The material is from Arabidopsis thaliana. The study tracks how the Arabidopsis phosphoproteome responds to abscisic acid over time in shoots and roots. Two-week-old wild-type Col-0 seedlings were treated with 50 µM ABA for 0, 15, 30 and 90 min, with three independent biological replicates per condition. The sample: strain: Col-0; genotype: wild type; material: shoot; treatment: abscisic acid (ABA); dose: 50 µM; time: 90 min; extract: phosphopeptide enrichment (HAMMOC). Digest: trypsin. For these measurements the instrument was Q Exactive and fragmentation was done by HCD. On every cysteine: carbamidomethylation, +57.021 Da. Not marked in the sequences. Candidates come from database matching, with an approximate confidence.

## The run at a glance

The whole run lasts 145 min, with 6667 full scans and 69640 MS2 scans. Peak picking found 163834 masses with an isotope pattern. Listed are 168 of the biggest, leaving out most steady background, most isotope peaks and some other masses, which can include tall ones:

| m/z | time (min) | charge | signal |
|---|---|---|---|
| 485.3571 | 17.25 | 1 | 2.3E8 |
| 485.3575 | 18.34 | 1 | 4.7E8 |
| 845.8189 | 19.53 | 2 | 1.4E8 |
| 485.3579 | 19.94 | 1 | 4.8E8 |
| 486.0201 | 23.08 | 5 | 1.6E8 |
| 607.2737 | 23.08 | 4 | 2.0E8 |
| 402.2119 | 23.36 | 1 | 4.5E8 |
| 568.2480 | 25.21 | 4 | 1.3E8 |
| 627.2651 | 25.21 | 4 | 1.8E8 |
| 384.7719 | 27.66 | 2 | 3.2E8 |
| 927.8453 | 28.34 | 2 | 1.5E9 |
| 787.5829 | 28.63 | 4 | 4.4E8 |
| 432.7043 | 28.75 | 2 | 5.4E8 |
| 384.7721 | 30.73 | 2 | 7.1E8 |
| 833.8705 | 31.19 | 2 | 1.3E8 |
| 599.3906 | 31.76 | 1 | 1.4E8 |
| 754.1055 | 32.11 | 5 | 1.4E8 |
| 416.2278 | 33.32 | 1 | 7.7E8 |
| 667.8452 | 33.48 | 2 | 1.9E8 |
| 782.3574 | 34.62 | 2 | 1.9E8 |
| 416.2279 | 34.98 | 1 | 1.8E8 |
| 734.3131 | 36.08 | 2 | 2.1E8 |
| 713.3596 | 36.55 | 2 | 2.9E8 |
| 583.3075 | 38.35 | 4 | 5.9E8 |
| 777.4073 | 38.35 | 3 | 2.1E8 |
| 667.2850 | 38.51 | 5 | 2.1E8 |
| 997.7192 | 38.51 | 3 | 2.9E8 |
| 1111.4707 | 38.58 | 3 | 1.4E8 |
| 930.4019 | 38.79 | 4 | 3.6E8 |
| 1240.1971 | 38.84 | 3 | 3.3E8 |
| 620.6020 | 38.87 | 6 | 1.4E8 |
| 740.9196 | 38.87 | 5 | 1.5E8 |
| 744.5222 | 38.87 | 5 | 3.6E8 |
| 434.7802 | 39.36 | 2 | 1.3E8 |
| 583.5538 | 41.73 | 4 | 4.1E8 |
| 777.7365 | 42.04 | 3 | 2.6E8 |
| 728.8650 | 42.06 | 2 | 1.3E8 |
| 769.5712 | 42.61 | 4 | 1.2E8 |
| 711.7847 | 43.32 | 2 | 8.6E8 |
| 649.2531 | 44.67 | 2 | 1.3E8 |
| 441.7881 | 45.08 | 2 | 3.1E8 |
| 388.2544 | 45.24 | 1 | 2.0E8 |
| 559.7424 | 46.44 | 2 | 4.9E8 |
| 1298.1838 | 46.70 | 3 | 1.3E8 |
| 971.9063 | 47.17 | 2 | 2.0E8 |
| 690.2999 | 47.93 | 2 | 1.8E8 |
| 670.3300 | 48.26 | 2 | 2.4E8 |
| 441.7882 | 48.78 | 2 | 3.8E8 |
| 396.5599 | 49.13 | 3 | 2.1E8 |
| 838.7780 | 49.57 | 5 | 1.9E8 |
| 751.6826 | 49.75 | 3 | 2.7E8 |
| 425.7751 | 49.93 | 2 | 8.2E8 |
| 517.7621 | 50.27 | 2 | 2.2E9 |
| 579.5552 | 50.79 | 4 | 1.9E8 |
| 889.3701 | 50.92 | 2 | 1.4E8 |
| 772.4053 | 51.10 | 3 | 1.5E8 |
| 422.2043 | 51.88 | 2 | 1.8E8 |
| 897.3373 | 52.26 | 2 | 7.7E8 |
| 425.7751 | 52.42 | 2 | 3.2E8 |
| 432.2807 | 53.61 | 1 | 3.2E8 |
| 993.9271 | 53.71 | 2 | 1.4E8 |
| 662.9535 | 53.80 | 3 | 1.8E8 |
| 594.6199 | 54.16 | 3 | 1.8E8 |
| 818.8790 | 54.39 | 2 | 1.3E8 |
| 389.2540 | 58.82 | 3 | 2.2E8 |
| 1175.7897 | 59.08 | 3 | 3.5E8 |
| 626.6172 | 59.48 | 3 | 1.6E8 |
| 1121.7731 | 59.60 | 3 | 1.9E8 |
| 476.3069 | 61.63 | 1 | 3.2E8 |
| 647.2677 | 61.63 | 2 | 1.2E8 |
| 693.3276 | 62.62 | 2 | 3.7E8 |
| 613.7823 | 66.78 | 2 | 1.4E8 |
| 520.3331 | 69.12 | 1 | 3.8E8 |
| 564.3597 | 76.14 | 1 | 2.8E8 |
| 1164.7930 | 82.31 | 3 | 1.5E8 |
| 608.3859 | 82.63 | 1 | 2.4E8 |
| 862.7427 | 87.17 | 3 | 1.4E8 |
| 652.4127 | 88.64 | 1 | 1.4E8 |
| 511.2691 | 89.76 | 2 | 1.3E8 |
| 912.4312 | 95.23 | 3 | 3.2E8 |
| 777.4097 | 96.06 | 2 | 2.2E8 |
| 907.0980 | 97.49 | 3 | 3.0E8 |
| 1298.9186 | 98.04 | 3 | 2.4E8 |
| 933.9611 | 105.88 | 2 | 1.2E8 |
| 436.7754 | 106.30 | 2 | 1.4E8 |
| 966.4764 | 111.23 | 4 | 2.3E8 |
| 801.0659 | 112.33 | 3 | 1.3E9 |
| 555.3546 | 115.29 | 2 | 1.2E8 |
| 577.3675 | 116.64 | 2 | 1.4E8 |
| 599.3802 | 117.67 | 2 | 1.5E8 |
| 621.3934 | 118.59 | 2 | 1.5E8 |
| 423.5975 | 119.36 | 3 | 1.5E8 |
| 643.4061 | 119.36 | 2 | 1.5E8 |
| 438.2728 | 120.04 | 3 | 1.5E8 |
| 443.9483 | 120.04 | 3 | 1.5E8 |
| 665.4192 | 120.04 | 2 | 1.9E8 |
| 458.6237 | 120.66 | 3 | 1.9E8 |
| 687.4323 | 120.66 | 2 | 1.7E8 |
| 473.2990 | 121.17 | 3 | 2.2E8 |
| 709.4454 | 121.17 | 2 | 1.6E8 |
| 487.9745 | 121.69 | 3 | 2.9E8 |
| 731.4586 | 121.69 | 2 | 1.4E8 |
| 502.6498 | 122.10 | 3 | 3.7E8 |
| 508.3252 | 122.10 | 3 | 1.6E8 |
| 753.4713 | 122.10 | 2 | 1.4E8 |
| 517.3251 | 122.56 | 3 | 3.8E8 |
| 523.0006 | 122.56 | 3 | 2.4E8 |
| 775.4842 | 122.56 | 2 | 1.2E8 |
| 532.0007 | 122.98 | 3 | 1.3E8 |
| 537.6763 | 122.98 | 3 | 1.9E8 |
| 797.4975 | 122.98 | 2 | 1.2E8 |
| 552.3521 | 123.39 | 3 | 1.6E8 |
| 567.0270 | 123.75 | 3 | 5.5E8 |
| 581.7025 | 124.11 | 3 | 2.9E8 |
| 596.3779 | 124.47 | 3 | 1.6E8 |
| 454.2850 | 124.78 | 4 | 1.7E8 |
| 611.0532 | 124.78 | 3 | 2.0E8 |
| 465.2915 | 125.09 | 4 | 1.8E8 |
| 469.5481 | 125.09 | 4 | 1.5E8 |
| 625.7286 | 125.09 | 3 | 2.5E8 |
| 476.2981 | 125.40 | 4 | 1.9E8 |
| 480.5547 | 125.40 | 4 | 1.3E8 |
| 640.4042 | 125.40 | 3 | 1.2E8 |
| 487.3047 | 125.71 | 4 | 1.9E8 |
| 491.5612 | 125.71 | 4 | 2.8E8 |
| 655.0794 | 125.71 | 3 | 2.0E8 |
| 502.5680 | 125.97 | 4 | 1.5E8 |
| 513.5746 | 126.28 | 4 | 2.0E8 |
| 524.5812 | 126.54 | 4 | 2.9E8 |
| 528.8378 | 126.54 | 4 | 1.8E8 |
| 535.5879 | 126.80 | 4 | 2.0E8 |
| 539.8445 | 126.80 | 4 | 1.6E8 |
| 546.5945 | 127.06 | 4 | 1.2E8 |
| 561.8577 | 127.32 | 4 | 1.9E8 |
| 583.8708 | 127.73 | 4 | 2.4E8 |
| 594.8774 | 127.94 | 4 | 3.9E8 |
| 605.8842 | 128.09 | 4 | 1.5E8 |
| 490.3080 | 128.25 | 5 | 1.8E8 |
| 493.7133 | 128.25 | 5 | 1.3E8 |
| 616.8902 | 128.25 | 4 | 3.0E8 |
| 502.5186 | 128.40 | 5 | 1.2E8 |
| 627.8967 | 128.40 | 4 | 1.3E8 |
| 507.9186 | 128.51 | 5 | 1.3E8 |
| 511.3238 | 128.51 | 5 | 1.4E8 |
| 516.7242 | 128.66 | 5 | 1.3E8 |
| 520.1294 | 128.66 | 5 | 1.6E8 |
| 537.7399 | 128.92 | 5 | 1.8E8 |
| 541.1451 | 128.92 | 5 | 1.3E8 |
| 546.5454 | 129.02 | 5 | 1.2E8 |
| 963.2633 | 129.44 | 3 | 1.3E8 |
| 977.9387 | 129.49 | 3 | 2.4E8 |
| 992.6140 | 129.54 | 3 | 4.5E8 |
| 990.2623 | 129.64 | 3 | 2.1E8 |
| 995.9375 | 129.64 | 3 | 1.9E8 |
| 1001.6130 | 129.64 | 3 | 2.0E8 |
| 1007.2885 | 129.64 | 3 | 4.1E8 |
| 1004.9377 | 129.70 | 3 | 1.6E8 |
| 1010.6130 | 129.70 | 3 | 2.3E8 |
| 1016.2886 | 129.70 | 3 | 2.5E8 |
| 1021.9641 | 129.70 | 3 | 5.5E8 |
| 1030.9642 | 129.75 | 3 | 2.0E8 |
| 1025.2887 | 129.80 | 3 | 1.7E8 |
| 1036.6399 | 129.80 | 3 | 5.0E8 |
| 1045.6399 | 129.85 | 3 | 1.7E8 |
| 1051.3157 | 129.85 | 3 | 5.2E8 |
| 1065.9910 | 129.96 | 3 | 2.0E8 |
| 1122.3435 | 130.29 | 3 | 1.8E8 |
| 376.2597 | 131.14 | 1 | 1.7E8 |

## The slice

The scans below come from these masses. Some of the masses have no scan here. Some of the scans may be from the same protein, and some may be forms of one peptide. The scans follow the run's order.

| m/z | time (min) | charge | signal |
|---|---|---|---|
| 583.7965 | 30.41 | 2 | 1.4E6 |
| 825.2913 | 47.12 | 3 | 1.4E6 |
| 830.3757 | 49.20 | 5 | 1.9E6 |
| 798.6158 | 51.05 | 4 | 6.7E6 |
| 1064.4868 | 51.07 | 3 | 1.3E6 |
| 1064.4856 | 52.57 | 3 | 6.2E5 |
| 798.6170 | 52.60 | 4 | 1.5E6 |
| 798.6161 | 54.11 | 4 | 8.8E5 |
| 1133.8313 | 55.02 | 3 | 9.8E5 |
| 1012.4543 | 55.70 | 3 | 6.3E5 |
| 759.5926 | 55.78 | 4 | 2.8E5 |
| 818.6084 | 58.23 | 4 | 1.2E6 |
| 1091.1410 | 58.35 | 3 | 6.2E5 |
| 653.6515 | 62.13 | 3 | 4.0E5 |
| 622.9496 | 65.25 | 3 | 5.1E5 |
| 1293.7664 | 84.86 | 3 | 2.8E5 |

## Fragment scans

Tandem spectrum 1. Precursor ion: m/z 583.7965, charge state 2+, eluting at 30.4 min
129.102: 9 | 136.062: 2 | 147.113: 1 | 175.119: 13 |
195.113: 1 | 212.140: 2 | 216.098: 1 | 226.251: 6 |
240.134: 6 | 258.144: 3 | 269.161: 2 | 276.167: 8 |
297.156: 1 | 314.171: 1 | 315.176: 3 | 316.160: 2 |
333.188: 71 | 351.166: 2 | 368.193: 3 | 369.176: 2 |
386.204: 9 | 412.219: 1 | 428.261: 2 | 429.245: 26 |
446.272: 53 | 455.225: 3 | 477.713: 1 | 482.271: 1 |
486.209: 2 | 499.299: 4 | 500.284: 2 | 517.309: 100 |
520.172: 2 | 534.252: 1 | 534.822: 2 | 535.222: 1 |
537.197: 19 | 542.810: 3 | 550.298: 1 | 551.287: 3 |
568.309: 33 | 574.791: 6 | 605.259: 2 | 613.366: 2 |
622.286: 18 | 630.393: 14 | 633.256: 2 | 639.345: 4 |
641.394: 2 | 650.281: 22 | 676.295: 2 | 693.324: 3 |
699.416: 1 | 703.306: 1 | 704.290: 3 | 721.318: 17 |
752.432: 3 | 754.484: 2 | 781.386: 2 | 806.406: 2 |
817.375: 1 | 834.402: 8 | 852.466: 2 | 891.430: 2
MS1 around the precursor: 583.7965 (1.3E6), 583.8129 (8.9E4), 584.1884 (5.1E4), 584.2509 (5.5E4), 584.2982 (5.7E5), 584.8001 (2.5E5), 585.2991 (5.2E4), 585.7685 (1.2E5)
What it could be:
- RIHY[Phospho]AIGTR - 40%
- RIHY[Phospho]IAGTR - 35%
What each peak is, taking the likeliest candidate: [(175.119, "y1"), (276.167, "y2"), (315.176, "y3-H2O"), (316.160, "y3-NH3"), (333.188, "y3"), (428.261, "y4-H2O"), (429.245, "y4-NH3"), (446.272, "y4"), (499.299, "y5-H2O"), (500.284, "y5-NH3"), (517.309, "y5"), (574.791, "precursor-H2O^2+"), (622.286, "a4"), (633.256, "b4-NH3"), (650.281, "b4"), (693.324, "a5"), (703.306, "b5-H2O"), (704.290, "b5-NH3"), (721.318, "b5"), (806.406, "a6"), (817.375, "b6-NH3"), (834.402, "b6"), (891.430, "b7")]

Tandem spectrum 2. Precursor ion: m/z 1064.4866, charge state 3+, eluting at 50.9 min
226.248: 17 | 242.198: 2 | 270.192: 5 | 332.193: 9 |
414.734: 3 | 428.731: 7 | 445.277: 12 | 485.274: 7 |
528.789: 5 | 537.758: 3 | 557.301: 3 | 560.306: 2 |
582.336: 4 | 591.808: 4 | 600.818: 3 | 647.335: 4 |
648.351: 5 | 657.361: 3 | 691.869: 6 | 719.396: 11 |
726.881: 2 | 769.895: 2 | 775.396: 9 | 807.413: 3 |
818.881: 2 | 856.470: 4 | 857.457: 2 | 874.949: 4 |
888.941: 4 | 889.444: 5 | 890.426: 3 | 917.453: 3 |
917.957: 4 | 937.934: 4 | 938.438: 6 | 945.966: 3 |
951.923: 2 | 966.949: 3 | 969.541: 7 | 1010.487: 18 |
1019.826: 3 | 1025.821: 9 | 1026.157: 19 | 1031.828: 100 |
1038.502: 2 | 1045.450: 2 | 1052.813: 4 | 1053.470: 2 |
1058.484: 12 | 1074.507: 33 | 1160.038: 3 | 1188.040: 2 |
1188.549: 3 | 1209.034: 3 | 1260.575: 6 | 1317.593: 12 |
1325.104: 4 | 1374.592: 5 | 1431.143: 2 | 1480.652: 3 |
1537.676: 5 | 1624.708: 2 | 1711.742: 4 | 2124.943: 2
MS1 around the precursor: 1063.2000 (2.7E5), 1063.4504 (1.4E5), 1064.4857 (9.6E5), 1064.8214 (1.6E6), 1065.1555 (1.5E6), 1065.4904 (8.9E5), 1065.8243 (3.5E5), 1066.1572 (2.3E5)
What it could be:
- RLPSQHHLSGS[Phospho]LSSSGYGGEPSDQSDIGGAK - 60%
- RLPSQHHLSGSLS[Phospho]SSGYGGEPSDQSDIGGAK - 35%
From: hypothetical protein (AT9943_LOCUS21549, A0A7G2FKV2)
What each peak is, taking the likeliest candidate: [(242.198, "a2"), (270.192, "b2"), (332.193, "y4"), (428.731, "b7^2+"), (445.277, "y5"), (485.274, "b8^2+"), (528.789, "b9^2+"), (537.758, "y11^2+"), (557.301, "b10^2+"), (560.306, "y6"), (582.336, "b5"), (591.808, "b11-H3PO4^2+"), (647.335, "y7"), (648.351, "b12-H3PO4^2+"), (691.869, "b13-H3PO4^2+"), (719.396, "b6"), (775.396, "y8"), (807.413, "b16-H3PO4^2+"), (818.881, "b15-H2O^2+"), (888.941, "b17-H3PO4^2+"), (889.444, "b17-H3PO4^2+ M+1"), (890.426, "y9"), (917.453, "b18-H3PO4^2+"), (917.957, "b18-H3PO4^2+ M+1"), (937.934, "b17^2+"), (938.438, "b17^2+ M+1"), (945.966, "b19-H3PO4^2+"), (969.541, "b8"), (1010.487, "b20-H3PO4^2+"), (1031.828, "precursor-H3PO4^3+"), (1058.484, "precursor-H2O^3+"), (1074.507, "y11"), (1160.038, "b23-H3PO4^2+"), (1188.040, "y25-H3PO4^2+"), (1188.549, "y25-H3PO4^2+ M+1"), (1209.034, "b23^2+"), (1260.575, "y13"), (1317.593, "y14"), (1325.104, "b26-H3PO4^2+"), (1480.652, "y15"), (1537.676, "y16"), (1624.708, "y17"), (1711.742, "y18"), (2124.943, "y23-H3PO4")]

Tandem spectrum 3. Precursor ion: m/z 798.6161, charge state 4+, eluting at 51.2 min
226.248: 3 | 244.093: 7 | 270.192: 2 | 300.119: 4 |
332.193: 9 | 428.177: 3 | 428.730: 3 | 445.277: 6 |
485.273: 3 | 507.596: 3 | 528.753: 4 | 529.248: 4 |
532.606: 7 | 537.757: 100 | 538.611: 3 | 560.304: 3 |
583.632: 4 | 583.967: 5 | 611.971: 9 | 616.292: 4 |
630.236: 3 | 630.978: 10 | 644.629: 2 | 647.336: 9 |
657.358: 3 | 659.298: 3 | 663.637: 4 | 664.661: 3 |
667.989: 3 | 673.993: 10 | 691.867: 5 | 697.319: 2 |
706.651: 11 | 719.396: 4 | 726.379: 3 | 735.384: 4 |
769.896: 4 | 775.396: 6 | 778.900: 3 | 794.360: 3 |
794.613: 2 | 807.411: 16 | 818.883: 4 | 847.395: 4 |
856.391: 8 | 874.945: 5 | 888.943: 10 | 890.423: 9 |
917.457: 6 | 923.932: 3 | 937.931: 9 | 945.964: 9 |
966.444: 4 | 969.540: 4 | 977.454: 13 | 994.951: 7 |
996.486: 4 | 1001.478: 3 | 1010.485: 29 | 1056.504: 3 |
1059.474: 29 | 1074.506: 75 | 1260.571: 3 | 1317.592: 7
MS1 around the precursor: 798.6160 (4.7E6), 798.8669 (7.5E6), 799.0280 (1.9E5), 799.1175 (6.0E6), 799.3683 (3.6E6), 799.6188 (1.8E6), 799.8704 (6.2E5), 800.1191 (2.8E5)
What it could be:
- RLPSQHHLSGSLS[Phospho]SSGYGGEPSDQSDIGGAK - 60%
- RLPSQHHLSGS[Phospho]LSSSGYGGEPSDQSDIGGAK - 20%
- RLPSQHHLS[Phospho]GSLSSSGYGGEPSDQSDIGGAK - 15%
- RLPSQHHLSGSLSS[Phospho]SGYGGEPSDQSDIGGAK - 5%
From: hypothetical protein (AT9943_LOCUS21549, A0A7G2FKV2)
What each peak is, taking the likeliest candidate: [(244.093, "internal DQ"), (270.192, "b2"), (300.119, "internal PSD"), (332.193, "y4"), (428.177, "internal PSDQ"), (428.730, "b7^2+"), (445.277, "y5"), (485.273, "b8^2+"), (528.753, "y11-H2O^2+"), (529.248, "y11-NH3^2+"), (537.757, "y11^2+"), (560.304, "y6"), (630.236, "internal PSDQSD"), (644.629, "b18^3+"), (647.336, "y7"), (657.358, "b12^2+"), (659.298, "y14^2+"), (663.637, "b19^3+"), (691.867, "b13-H3PO4^2+"), (706.651, "b20^3+"), (719.396, "b6"), (735.384, "b14-H3PO4^2+"), (775.396, "y8"), (778.900, "b15-H3PO4^2+"), (794.360, "precursor-NH3^4+"), (794.613, "precursor-NH3^4+ M+1"), (807.411, "b16-H3PO4^2+"), (818.883, "b15-H2O^2+"), (847.395, "b16-H2O^2+"), (888.943, "b17-H3PO4^2+"), (890.423, "y9"), (917.457, "b18-H3PO4^2+"), (937.931, "b17^2+"), (945.964, "b19-H3PO4^2+"), (966.444, "b18^2+"), (969.540, "b8"), (977.454, "y10"), (994.951, "b19^2+"), (1010.485, "b20-H3PO4^2+"), (1056.504, "y11-H2O"), (1059.474, "b20^2+"), (1074.506, "y11"), (1260.571, "y13"), (1317.592, "y14")]

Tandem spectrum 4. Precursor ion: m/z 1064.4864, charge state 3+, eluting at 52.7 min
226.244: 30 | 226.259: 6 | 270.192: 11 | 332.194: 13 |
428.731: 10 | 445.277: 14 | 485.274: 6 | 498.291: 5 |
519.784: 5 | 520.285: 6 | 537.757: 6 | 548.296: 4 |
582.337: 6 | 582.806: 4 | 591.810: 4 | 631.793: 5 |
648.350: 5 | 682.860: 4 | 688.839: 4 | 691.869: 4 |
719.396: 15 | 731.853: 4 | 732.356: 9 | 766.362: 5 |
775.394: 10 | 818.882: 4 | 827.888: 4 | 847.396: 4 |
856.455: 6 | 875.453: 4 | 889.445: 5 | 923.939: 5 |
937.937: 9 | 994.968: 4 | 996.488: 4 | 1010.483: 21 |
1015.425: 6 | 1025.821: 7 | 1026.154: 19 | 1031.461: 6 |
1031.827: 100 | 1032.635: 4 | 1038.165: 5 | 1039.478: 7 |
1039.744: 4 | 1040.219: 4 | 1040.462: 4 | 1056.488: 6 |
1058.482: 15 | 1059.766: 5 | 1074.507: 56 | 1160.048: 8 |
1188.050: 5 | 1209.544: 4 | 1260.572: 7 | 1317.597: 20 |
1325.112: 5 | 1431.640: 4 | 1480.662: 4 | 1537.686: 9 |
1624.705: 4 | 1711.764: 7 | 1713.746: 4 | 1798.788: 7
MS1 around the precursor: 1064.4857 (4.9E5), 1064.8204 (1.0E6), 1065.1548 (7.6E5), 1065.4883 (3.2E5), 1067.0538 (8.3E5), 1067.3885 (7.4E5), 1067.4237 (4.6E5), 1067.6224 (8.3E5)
What it could be:
- RLPSQHHLS[Phospho]GSLSSSGYGGEPSDQSDIGGAK - 95%
From: hypothetical protein (AT9943_LOCUS21549, A0A7G2FKV2)
What each peak is: [(270.192, "b2"), (332.194, "y4"), (428.731, "b7^2+"), (445.277, "y5"), (485.274, "b8^2+"), (519.784, "b9-H3PO4^2+"), (520.285, "b9-H3PO4^2+ M+1"), (537.757, "y11^2+"), (548.296, "b10-H3PO4^2+"), (582.337, "b5"), (591.810, "b11-H3PO4^2+"), (631.793, "b11-H2O^2+"), (648.350, "b12-H3PO4^2+"), (691.869, "b13-H3PO4^2+"), (719.396, "b6"), (731.853, "b13-H2O^2+"), (775.394, "y8"), (818.882, "b15-H2O^2+"), (827.888, "b15^2+"), (847.396, "b16-H2O^2+"), (856.455, "b7"), (937.937, "b17^2+"), (1010.483, "b20-H3PO4^2+"), (1031.827, "precursor-H3PO4^3+"), (1056.488, "y11-H2O"), (1058.482, "precursor-H2O^3+"), (1074.507, "y11"), (1160.048, "b23-H3PO4^2+"), (1188.050, "y25-H3PO4^2+"), (1260.572, "y13"), (1317.597, "y14"), (1325.112, "b26-H3PO4^2+"), (1480.662, "y15"), (1537.686, "y16"), (1624.705, "y17"), (1798.788, "y19")]

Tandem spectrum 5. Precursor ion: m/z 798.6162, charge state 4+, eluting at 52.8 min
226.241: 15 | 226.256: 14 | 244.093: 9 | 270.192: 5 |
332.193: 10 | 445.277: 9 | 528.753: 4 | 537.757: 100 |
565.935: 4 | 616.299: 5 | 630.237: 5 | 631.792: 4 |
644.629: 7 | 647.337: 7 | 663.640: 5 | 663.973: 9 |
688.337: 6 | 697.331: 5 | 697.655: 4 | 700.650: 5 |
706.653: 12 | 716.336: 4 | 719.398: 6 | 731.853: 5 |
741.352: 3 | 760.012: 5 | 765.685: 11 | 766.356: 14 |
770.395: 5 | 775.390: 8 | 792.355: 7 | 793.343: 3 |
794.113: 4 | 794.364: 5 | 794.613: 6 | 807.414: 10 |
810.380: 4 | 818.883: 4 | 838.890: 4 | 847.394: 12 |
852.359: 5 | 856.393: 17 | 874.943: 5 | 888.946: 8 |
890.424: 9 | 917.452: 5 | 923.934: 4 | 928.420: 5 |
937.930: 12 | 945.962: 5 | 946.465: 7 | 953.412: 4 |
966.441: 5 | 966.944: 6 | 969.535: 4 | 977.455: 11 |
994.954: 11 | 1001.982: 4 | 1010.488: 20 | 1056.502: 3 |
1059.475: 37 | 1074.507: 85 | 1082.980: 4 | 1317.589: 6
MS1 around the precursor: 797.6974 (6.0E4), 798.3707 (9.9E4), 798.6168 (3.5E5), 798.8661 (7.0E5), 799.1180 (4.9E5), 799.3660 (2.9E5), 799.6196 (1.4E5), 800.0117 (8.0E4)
What it could be:
- RLPSQHHLS[Phospho]GSLSSSGYGGEPSDQSDIGGAK - 30%
- RLPSQHHLSGS[Phospho]LSSSGYGGEPSDQSDIGGAK - 25%
- RLPSQHHLSGSLSS[Phospho]SGYGGEPSDQSDIGGAK - 15%
- RLPSQHHLSGSLS[Phospho]SSGYGGEPSDQSDIGGAK - 15%
From: hypothetical protein (AT9943_LOCUS21549, A0A7G2FKV2)
What each peak is, taking the likeliest candidate: [(244.093, "internal DQ"), (270.192, "b2"), (332.193, "y4"), (445.277, "y5"), (528.753, "y11-H2O^2+"), (537.757, "y11^2+"), (630.237, "internal PSDQSD"), (631.792, "b11-H2O^2+"), (644.629, "b18^3+"), (647.337, "y7"), (663.640, "b19^3+"), (663.973, "b19^3+ M+1"), (688.337, "b12-H2O^2+"), (706.653, "b20^3+"), (719.398, "b6"), (731.853, "b13-H2O^2+"), (775.390, "y8"), (794.113, "precursor-H2O^4+"), (794.364, "precursor-NH3^4+"), (794.613, "precursor-NH3^4+ M+1"), (807.414, "b16-H3PO4^2+"), (818.883, "b15-H2O^2+"), (847.394, "b16-H2O^2+"), (856.393, "b16^2+"), (888.946, "b17-H3PO4^2+"), (890.424, "y9"), (917.452, "b18-H3PO4^2+"), (937.930, "b17^2+"), (945.962, "b19-H3PO4^2+"), (946.465, "b19-H3PO4^2+ M+1"), (966.441, "b18^2+"), (966.944, "b18^2+ M+1"), (969.535, "b8"), (977.455, "y10"), (994.954, "b19^2+"), (1010.488, "b20-H3PO4^2+"), (1056.502, "y11-H2O"), (1059.475, "b20^2+"), (1074.507, "y11"), (1317.589, "y14")]

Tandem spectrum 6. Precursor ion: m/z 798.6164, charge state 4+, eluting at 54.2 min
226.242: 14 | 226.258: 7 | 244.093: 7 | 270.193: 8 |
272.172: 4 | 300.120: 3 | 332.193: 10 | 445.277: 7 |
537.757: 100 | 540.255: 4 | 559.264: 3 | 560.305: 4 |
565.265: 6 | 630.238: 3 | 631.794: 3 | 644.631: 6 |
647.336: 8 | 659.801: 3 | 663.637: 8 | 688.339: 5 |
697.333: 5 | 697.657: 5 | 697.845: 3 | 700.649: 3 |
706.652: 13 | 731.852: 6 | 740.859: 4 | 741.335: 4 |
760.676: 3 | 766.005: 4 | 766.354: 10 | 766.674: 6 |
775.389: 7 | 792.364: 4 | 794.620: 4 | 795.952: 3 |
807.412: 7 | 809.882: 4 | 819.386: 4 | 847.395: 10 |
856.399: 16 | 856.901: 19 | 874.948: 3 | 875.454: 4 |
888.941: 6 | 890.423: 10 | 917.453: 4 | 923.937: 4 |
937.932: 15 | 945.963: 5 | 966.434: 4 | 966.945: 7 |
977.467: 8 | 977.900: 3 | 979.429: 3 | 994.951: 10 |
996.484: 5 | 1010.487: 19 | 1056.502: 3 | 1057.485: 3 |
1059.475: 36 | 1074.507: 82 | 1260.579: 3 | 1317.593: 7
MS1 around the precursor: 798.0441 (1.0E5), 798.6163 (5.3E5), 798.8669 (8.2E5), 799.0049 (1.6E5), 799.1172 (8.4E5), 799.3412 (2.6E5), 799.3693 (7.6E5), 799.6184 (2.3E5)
What it could be:
- RLPSQHHLS[Phospho]GSLSSSGYGGEPSDQSDIGGAK - 30%
- RLPSQHHLSGS[Phospho]LSSSGYGGEPSDQSDIGGAK - 30%
- RLPS[Phospho]QHHLSGSLSSSGYGGEPSDQSDIGGAK - 15%
- RLPSQHHLSGSLS[Phospho]SSGYGGEPSDQSDIGGAK - 10%
From: hypothetical protein (AT9943_LOCUS21549, A0A7G2FKV2)
What each peak is, taking the likeliest candidate: [(244.093, "internal DQ"), (270.193, "b2"), (300.120, "internal PSD"), (332.193, "y4"), (445.277, "y5"), (537.757, "y11^2+"), (560.305, "y6"), (630.238, "internal PSDQSD"), (631.794, "b11-H2O^2+"), (644.631, "b18^3+"), (647.336, "y7"), (663.637, "b19^3+"), (688.339, "b12-H2O^2+"), (706.652, "b20^3+"), (731.852, "b13-H2O^2+"), (740.859, "b13^2+"), (775.389, "y8"), (807.412, "b16-H3PO4^2+"), (847.395, "b16-H2O^2+"), (856.399, "b16^2+"), (856.901, "b16^2+ M+1"), (888.941, "b17-H3PO4^2+"), (890.423, "y9"), (917.453, "b18-H3PO4^2+"), (937.932, "b17^2+"), (945.963, "b19-H3PO4^2+"), (966.434, "b18^2+"), (994.951, "b19^2+"), (1010.487, "b20-H3PO4^2+"), (1056.502, "y11-H2O"), (1057.485, "y11-NH3"), (1059.475, "b20^2+"), (1074.507, "y11"), (1260.579, "y13"), (1317.593, "y14")]

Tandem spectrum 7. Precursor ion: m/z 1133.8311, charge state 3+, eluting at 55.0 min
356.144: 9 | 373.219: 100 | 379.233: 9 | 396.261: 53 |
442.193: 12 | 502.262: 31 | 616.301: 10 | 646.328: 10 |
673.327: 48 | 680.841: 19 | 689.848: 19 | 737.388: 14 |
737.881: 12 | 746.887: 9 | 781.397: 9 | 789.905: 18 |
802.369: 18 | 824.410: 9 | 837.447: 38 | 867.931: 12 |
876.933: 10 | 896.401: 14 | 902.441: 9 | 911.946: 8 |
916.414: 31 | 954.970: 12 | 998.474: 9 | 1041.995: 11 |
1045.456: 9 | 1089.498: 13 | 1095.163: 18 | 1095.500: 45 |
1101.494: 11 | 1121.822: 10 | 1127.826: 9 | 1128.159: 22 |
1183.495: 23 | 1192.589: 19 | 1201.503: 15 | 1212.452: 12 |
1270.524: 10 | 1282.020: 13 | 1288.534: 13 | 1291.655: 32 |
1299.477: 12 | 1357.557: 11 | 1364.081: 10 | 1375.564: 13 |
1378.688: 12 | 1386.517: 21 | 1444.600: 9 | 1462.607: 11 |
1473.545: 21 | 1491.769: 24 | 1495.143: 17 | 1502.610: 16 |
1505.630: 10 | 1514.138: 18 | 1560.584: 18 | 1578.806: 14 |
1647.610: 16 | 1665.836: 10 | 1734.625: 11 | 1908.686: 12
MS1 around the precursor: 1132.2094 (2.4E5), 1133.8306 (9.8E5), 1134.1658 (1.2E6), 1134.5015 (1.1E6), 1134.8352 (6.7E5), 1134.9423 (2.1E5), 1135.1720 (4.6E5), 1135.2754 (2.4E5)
What it could be:
- KAPVPQSEPEEVSLSSSSSSSSS[Phospho]ENEGNEPTR - 95%
From: HVA22-like protein i (HVA22I, Q8LE10)
What each peak is: [(356.144, "internal EPE"), (373.219, "y3"), (379.233, "b4-NH3"), (396.261, "b4"), (442.193, "internal PQSE"), (502.262, "y4"), (616.301, "y5"), (646.328, "b12^2+"), (673.327, "y6"), (680.841, "b13-H2O^2+"), (689.848, "b13^2+"), (737.388, "b14-H2O^2+"), (737.881, "b14-NH3^2+"), (781.397, "b15-NH3^2+"), (789.905, "b15^2+"), (802.369, "y7"), (824.410, "b16-H2O^2+"), (837.447, "b8"), (867.931, "b17-H2O^2+"), (876.933, "b17^2+"), (911.946, "b18-NH3^2+"), (916.414, "y8"), (954.970, "b19-H2O^2+"), (998.474, "b20-H2O^2+"), (1041.995, "b21-H2O^2+"), (1045.456, "y9"), (1127.826, "precursor-H2O^3+"), (1128.159, "precursor-NH3^3+"), (1192.589, "b11"), (1201.503, "y11-H3PO4"), (1212.452, "y10"), (1282.020, "y24^2+"), (1288.534, "y12-H3PO4"), (1291.655, "b12"), (1299.477, "y11"), (1364.081, "b26^2+"), (1375.564, "y13-H3PO4"), (1378.688, "b13"), (1386.517, "y12"), (1462.607, "y14-H3PO4"), (1473.545, "y13"), (1491.769, "b14"), (1502.610, "y28^2+"), (1505.630, "b29-NH3^2+"), (1514.138, "b29^2+"), (1560.584, "y14"), (1578.806, "b15"), (1647.610, "y15"), (1665.836, "b16")]

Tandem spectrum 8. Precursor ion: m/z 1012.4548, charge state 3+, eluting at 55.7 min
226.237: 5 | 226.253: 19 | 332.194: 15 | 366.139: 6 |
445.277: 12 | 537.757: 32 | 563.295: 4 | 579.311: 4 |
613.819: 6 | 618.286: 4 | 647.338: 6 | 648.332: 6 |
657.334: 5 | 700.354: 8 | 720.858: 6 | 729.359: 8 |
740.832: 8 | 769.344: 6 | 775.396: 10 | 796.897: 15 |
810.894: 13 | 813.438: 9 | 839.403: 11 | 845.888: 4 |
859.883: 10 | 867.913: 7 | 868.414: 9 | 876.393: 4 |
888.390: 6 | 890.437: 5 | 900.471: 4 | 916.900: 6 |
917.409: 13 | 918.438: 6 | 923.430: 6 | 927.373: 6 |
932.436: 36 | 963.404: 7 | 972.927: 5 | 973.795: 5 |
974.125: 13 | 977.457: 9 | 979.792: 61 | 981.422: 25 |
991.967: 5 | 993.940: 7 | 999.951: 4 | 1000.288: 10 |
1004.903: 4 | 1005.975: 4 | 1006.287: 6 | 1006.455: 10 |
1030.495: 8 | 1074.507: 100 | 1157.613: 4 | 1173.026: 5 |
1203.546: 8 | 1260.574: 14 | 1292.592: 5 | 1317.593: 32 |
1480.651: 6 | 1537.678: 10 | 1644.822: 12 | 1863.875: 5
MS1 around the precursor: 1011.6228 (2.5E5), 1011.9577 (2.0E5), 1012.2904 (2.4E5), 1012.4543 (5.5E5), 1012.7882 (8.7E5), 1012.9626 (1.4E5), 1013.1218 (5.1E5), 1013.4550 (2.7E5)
Relative to scan 4, the neutral mass is about 156.09 Da lighter. Shared peaks include scan 4's y5, y8, y11, y11^2+, y13, y14, y15 and y16. Shifted by that mass, divided by the ion's charge: scan 4's b6 to 563.295 (b5 here), b7 to 700.354 (b6 here), b17^2+ to 859.883 (b16^2+ here).
What it could be:
- LPSQHHLSGSLS[Phospho]SSGYGGEPSDQSDIGGAK - 85%
- LPSQHHLSGSLSS[Phospho]SGYGGEPSDQSDIGGAK - 10%
From: hypothetical protein (AT9943_LOCUS21549, A0A7G2FKV2)
What each peak is, taking the likeliest candidate: [(332.194, "y4"), (445.277, "y5"), (537.757, "y11^2+"), (563.295, "b5"), (579.311, "b11^2+"), (613.819, "b12-H3PO4^2+"), (647.338, "y7"), (657.334, "b13-H3PO4^2+"), (700.354, "b6"), (729.359, "b15-H3PO4^2+"), (740.832, "y15^2+"), (769.344, "y16^2+"), (775.396, "y8"), (810.894, "b16-H3PO4^2+"), (813.438, "b7"), (839.403, "b17-H3PO4^2+"), (859.883, "b16^2+"), (867.913, "b18-H3PO4^2+"), (868.414, "b18-H3PO4^2+ M+1"), (888.390, "b17^2+"), (900.471, "b8"), (916.900, "b18^2+"), (932.436, "b19-H3PO4^2+"), (977.457, "y10"), (979.792, "precursor-H3PO4^3+"), (981.422, "b19^2+"), (1006.455, "precursor-H2O^3+"), (1074.507, "y11"), (1157.613, "b11"), (1203.546, "y12"), (1260.574, "y13"), (1317.593, "y14"), (1480.651, "y15"), (1537.678, "y16"), (1863.875, "b19-H3PO4")]

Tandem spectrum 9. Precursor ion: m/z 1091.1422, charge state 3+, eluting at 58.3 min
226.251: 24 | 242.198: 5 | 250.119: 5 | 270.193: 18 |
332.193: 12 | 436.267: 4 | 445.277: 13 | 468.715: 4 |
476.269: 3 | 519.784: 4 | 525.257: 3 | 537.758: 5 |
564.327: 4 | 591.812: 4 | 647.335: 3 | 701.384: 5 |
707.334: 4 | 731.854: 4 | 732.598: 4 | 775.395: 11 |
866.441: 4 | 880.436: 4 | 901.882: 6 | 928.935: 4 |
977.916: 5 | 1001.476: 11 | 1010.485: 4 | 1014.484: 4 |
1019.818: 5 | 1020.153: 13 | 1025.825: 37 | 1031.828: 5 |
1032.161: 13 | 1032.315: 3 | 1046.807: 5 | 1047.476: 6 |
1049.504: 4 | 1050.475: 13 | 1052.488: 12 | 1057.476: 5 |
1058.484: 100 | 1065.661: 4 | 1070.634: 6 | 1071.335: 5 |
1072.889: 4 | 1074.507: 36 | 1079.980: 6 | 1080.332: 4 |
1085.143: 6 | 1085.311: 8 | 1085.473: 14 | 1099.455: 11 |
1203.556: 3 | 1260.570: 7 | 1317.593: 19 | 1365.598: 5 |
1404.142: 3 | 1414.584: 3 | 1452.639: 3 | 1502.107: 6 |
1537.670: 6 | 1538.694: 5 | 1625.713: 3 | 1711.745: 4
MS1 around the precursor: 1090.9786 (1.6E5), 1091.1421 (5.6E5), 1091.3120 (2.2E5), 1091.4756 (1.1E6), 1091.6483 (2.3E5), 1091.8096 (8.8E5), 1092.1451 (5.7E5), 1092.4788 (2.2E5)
Compared with scan 4, the neutral mass is about 79.97 Da heavier. The peaks in common include scan 4's y4, y5, y8, y11, y11^2+, y13, y14 and y16. Moved by the same mass, divided by the ion's charge: that scan's b7^2+ to 468.715, b8^2+ to 525.257, b17^2+ to 977.916.
What it could be:
- RLPS[Phospho]QHHLSGSLS[Phospho]SSGYGGEPSDQSDIGGAK - 80%
- RLPS[Phospho]QHHLSGS[Phospho]LSSSGYGGEPSDQSDIGGAK - 10%
From: hypothetical protein (AT9943_LOCUS21549, A0A7G2FKV2)
What each peak is, taking the likeliest candidate: [(242.198, "a2"), (270.193, "b2"), (332.193, "y4"), (436.267, "b4-H3PO4"), (445.277, "y5"), (468.715, "b7^2+"), (476.269, "b8-H3PO4^2+"), (519.784, "b9-H3PO4^2+"), (525.257, "b8^2+"), (537.758, "y11^2+"), (564.327, "b5-H3PO4"), (591.812, "b11-H3PO4^2+"), (647.335, "y7"), (701.384, "b6-H3PO4"), (731.854, "b13-H3PO4^2+"), (775.395, "y8"), (928.935, "b17-H3PO4^2+"), (977.916, "b17^2+"), (1049.504, "b8"), (1050.475, "b20-H3PO4^2+"), (1057.476, "y11-NH3"), (1058.484, "precursor-H3PO4^3+"), (1074.507, "y11"), (1085.143, "precursor-H2O^3+"), (1085.473, "precursor-NH3^3+"), (1099.455, "b20^2+"), (1203.556, "y12"), (1260.570, "y13"), (1317.593, "y14"), (1452.639, "y29-H3PO4^2+"), (1537.670, "y16"), (1711.745, "y18")]

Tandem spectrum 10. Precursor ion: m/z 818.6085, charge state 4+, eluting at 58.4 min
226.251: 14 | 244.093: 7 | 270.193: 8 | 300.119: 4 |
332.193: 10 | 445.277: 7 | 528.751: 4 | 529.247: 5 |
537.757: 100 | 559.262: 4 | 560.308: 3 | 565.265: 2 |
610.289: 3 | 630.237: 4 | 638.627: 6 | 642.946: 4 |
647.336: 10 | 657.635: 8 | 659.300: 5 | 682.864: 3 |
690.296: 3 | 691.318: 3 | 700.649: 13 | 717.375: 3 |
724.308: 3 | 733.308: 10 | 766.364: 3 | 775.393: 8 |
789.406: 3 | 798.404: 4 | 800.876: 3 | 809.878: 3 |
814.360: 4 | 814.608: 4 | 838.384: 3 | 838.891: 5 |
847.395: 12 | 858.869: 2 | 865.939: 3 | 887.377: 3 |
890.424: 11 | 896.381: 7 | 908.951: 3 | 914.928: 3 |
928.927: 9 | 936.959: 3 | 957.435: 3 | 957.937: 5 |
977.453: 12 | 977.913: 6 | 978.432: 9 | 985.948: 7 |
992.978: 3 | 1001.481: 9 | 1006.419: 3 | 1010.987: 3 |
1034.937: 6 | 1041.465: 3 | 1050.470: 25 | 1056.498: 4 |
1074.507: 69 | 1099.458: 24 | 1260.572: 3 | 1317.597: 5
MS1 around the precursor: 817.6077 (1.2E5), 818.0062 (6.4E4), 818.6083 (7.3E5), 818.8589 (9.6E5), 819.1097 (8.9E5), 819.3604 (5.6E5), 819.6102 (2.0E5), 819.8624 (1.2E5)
What it could be:
- RLPSQHHLS[Phospho]GS[Phospho]LSSSGYGGEPSDQSDIGGAK - 10%
- RLPSQHHLSGS[Phospho]LS[Phospho]SSGYGGEPSDQSDIGGAK - 10%
- RLPSQHHLSGS[Phospho]LSS[Phospho]SGYGGEPSDQSDIGGAK - 10%
- RLPSQHHLSGSLS[Phospho]S[Phospho]SGYGGEPSDQSDIGGAK - 5%
From: hypothetical protein (AT9943_LOCUS21549, A0A7G2FKV2), if the peptide is right
What each peak is, taking the likeliest candidate: [(244.093, "internal DQ"), (270.193, "b2"), (300.119, "internal PSD"), (332.193, "y4"), (445.277, "y5"), (528.751, "y11-H2O^2+"), (529.247, "y11-NH3^2+"), (537.757, "y11^2+"), (560.308, "y6"), (630.237, "internal PSDQSD"), (647.336, "y7"), (659.300, "y14^2+"), (690.296, "b19^3+"), (733.308, "b20^3+"), (775.393, "y8"), (847.395, "b16-H3PO4^2+"), (858.869, "b15-H2O^2+"), (887.377, "b16-H2O^2+"), (890.424, "y9"), (896.381, "b16^2+"), (928.927, "b17-H3PO4^2+"), (957.435, "b18-H3PO4^2+"), (957.937, "b18-H3PO4^2+ M+1"), (977.453, "y10"), (977.913, "b17^2+"), (985.948, "b19-H3PO4^2+"), (1006.419, "b18^2+"), (1034.937, "b19^2+"), (1050.470, "b20-H3PO4^2+"), (1056.498, "y11-H2O"), (1074.507, "y11"), (1099.458, "b20^2+"), (1260.572, "y13"), (1317.597, "y14")]

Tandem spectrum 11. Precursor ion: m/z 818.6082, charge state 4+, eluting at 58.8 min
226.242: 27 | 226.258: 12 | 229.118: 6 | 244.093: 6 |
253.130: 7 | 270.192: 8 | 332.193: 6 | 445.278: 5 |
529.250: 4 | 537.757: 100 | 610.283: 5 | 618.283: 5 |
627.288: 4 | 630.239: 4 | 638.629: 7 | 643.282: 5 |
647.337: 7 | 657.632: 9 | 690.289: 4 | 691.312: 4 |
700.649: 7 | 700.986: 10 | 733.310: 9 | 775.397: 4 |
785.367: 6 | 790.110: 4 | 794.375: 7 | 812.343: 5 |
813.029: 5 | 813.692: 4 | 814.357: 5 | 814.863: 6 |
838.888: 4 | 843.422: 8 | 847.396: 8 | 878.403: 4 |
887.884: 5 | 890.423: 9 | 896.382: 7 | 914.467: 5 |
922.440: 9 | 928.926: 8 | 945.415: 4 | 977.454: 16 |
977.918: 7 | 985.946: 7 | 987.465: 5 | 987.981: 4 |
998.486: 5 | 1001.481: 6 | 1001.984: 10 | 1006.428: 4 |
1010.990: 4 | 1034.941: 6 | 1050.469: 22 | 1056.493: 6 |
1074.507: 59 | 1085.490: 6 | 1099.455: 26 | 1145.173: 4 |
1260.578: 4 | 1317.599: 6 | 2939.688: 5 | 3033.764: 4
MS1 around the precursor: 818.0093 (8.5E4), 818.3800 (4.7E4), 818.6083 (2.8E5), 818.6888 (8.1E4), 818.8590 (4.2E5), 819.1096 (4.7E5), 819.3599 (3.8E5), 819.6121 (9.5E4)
What it could be:
- RLPSQHHLS[Phospho]GS[Phospho]LSSSGYGGEPSDQSDIGGAK - 10%
- RLPSQHHLSGS[Phospho]LS[Phospho]SSGYGGEPSDQSDIGGAK - 10%
- RLPSQHHLSGS[Phospho]LSS[Phospho]SGYGGEPSDQSDIGGAK - 10%
- RLPSQHHLSGSLS[Phospho]S[Phospho]SGYGGEPSDQSDIGGAK - 10%
From: hypothetical protein (AT9943_LOCUS21549, A0A7G2FKV2), if the peptide is right
What each peak is, taking the likeliest candidate: [(229.118, "internal DI"), (244.093, "internal DQ"), (270.192, "b2"), (332.193, "y4"), (445.278, "y5"), (529.250, "y11-NH3^2+"), (537.757, "y11^2+"), (630.239, "internal PSDQSD"), (647.337, "y7"), (690.289, "b19^3+"), (733.310, "b20^3+"), (775.397, "y8"), (814.357, "precursor-NH3^4+"), (847.396, "b16-H3PO4^2+"), (890.423, "y9"), (896.382, "b16^2+"), (928.926, "b17-H3PO4^2+"), (977.454, "y10"), (977.918, "b17^2+"), (985.946, "b19-H3PO4^2+"), (1006.428, "b18^2+"), (1034.941, "b19^2+"), (1050.469, "b20-H3PO4^2+"), (1056.493, "y11-H2O"), (1074.507, "y11"), (1099.455, "b20^2+"), (1260.578, "y13"), (1317.599, "y14")]

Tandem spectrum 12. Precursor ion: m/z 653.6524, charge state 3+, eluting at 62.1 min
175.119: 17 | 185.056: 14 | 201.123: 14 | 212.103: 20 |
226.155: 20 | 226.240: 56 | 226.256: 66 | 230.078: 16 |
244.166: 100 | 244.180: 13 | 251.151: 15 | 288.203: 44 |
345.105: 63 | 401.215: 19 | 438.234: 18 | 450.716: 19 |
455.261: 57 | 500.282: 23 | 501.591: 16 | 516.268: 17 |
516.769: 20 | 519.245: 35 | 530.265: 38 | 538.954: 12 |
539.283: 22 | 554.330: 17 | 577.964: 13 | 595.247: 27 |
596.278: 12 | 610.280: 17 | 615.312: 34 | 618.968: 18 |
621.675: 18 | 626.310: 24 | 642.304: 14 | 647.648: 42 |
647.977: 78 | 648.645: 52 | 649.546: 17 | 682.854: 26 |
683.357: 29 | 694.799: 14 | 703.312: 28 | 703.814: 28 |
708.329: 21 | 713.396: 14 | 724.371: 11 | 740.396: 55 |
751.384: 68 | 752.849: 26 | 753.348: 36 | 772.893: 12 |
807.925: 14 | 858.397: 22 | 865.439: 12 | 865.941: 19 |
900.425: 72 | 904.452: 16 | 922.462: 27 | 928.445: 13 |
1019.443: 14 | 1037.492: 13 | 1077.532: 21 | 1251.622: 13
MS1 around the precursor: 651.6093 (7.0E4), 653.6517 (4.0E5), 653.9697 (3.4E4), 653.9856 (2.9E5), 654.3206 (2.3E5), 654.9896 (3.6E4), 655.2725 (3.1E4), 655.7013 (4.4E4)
What it could be:
- DNDLHITLHCGEVPNPK - 99%
From: N6-mAMP deaminase (MAPDA, Q8LPL7)
What each peak is: [(212.103, "internal PN"), (226.155, "y2-H2O"), (230.078, "b2"), (244.166, "y2"), (251.151, "internal LH"), (345.105, "b3"), (438.234, "y4-NH3"), (450.716, "y8^2+"), (455.261, "y4"), (519.245, "y9^2+"), (530.265, "b9^2+"), (538.954, "y14^3+"), (554.330, "y5"), (595.247, "b5"), (610.280, "b10^2+"), (615.312, "y16^3+"), (626.310, "y11^2+"), (647.648, "precursor-H2O^3+"), (647.977, "precursor-NH3^3+"), (682.854, "y12^2+"), (683.357, "y12^2+ M+1"), (694.799, "b12-NH3^2+"), (703.312, "b12^2+"), (703.814, "b12^2+ M+1"), (708.329, "b6"), (740.396, "y7"), (751.384, "y13^2+"), (752.849, "b13^2+"), (753.348, "b13^2+ M+1"), (807.925, "y14^2+"), (858.397, "b15^2+"), (865.439, "y15^2+"), (865.941, "y15^2+ M+1"), (900.425, "y8"), (904.452, "b8-H2O"), (922.462, "b8"), (1037.492, "y9"), (1251.622, "y11")]

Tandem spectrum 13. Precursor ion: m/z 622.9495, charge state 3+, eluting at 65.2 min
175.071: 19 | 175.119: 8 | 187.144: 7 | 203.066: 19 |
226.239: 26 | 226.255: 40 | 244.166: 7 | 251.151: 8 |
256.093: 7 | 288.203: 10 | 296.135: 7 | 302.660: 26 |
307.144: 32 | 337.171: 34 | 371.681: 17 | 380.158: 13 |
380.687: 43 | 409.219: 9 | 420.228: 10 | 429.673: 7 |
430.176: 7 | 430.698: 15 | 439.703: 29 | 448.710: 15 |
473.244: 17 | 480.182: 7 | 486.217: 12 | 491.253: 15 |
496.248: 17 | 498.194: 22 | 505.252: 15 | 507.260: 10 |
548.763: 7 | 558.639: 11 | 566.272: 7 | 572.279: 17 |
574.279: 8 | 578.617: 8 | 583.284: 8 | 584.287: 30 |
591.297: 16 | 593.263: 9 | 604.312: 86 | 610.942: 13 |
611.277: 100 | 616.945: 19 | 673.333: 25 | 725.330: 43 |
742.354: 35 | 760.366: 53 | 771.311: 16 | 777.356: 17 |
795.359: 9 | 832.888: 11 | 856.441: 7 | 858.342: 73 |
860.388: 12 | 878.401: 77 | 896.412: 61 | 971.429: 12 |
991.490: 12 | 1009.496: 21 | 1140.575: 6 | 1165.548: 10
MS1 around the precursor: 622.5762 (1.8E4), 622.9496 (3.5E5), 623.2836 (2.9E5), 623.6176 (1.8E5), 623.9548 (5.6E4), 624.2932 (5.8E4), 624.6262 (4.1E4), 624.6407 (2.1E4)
What it could be:
- DSASHLPSTLSS[Phospho]PSLCK - 99%
From: CWZF3/5/7 THD domain-containing protein (At1g02990, A0A654E8E7)
What each peak is: [(175.071, "a2"), (203.066, "b2"), (251.151, "internal HL"), (256.093, "b3-H2O"), (296.135, "internal ASH"), (302.660, "y5^2+"), (307.144, "y2"), (337.171, "y6-H3PO4^2+"), (380.687, "y7-H3PO4^2+"), (409.219, "internal ASHL"), (420.228, "y3"), (429.673, "y7^2+"), (430.176, "y7^2+ M+1"), (439.703, "b9-H2O^2+"), (448.710, "b9^2+"), (480.182, "b5-H2O"), (486.217, "y8^2+"), (496.248, "b10-H2O^2+"), (498.194, "b5"), (505.252, "b10^2+"), (507.260, "y4"), (548.763, "b11^2+"), (583.284, "b12-H3PO4^2+"), (593.263, "b6-H2O"), (604.312, "y5"), (611.277, "b6"), (616.945, "precursor-H2O^3+"), (673.333, "y6-H3PO4"), (760.366, "y7-H3PO4"), (771.311, "y6"), (777.356, "b8-H2O"), (795.359, "b8"), (832.888, "y15^2+"), (858.342, "y7"), (878.401, "b9-H2O"), (896.412, "b9"), (971.429, "y8"), (991.490, "b10-H2O"), (1009.496, "b10"), (1165.548, "b12-H3PO4")]

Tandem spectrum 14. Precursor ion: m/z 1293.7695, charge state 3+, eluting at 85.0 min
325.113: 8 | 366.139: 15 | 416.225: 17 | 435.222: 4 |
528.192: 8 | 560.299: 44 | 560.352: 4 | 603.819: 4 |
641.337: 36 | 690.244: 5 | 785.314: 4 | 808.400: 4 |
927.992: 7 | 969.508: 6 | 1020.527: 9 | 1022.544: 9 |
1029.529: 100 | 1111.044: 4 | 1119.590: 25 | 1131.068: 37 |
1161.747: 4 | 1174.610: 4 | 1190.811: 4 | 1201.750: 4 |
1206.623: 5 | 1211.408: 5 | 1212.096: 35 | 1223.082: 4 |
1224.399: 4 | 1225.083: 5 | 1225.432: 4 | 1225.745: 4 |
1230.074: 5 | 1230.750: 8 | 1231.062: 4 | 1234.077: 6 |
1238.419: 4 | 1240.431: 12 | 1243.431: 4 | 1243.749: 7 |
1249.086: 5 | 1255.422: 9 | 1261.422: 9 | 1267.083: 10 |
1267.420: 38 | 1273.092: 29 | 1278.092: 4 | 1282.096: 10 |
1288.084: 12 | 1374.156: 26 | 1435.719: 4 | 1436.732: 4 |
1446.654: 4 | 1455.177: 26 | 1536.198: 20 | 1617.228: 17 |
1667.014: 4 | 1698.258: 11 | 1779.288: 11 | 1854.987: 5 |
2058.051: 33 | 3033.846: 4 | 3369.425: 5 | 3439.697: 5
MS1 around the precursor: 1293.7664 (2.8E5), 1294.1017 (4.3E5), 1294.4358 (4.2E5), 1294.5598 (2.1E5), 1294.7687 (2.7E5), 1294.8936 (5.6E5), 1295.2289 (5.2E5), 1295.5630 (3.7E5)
What it could be: no confident match

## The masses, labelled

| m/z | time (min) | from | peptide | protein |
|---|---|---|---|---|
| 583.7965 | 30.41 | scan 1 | RIHY[Phospho]AIGTR (only a guess) | - |
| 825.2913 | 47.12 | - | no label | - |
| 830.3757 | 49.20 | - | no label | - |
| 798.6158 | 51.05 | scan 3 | RLPSQHHLSGSLS[Phospho]SSGYGGEPSDQSDIGGAK (site uncertain) | hypothetical protein (A0A7G2FKV2) |
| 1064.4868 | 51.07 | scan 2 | RLPSQHHLSGS[Phospho]LSSSGYGGEPSDQSDIGGAK (site uncertain) | hypothetical protein (A0A7G2FKV2) |
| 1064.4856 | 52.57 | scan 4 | RLPSQHHLS[Phospho]GSLSSSGYGGEPSDQSDIGGAK | hypothetical protein (A0A7G2FKV2) |
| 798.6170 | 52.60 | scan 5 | RLPSQHHLS[Phospho]GSLSSSGYGGEPSDQSDIGGAK (site uncertain) | hypothetical protein (A0A7G2FKV2) |
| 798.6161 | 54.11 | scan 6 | RLPSQHHLS[Phospho]GSLSSSGYGGEPSDQSDIGGAK (site uncertain) | hypothetical protein (A0A7G2FKV2) |
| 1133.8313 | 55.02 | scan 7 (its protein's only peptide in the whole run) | KAPVPQSEPEEVSLSSSSSSSSS[Phospho]ENEGNEPTR | HVA22I (rests on one peptide) |
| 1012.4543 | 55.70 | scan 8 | LPSQHHLSGSLS[Phospho]SSGYGGEPSDQSDIGGAK (site uncertain) | hypothetical protein (A0A7G2FKV2) |
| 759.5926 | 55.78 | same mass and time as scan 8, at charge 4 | LPSQHHLSGSLS[Phospho]SSGYGGEPSDQSDIGGAK (site uncertain) | hypothetical protein (A0A7G2FKV2) |
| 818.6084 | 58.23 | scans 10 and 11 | RLPSQHHLS[Phospho]GS[Phospho]LSSSGYGGEPSDQSDIGGAK (only a guess) | hypothetical protein (A0A7G2FKV2), if the peptide is right |
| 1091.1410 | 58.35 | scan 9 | RLPS[Phospho]QHHLSGSLS[Phospho]SSGYGGEPSDQSDIGGAK (site uncertain) | hypothetical protein (A0A7G2FKV2) |
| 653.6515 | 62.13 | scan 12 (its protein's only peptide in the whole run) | DNDLHITLHCGEVPNPK | MAPDA (rests on one peptide) |
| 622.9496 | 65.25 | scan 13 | DSASHLPSTLSS[Phospho]PSLCK | CWZF3/5/7 THD domain-containing protein (A0A654E8E7) |
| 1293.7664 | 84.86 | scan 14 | no label | - |

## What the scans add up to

- Scans 2, 3, 4, 5, 6, 8 and 9: 2 peptides of hypothetical protein (AT9943_LOCUS21549, A0A7G2FKV2). These scans cover residues 148-178 of its 521 residues. Scans 10 and 11 may belong here too.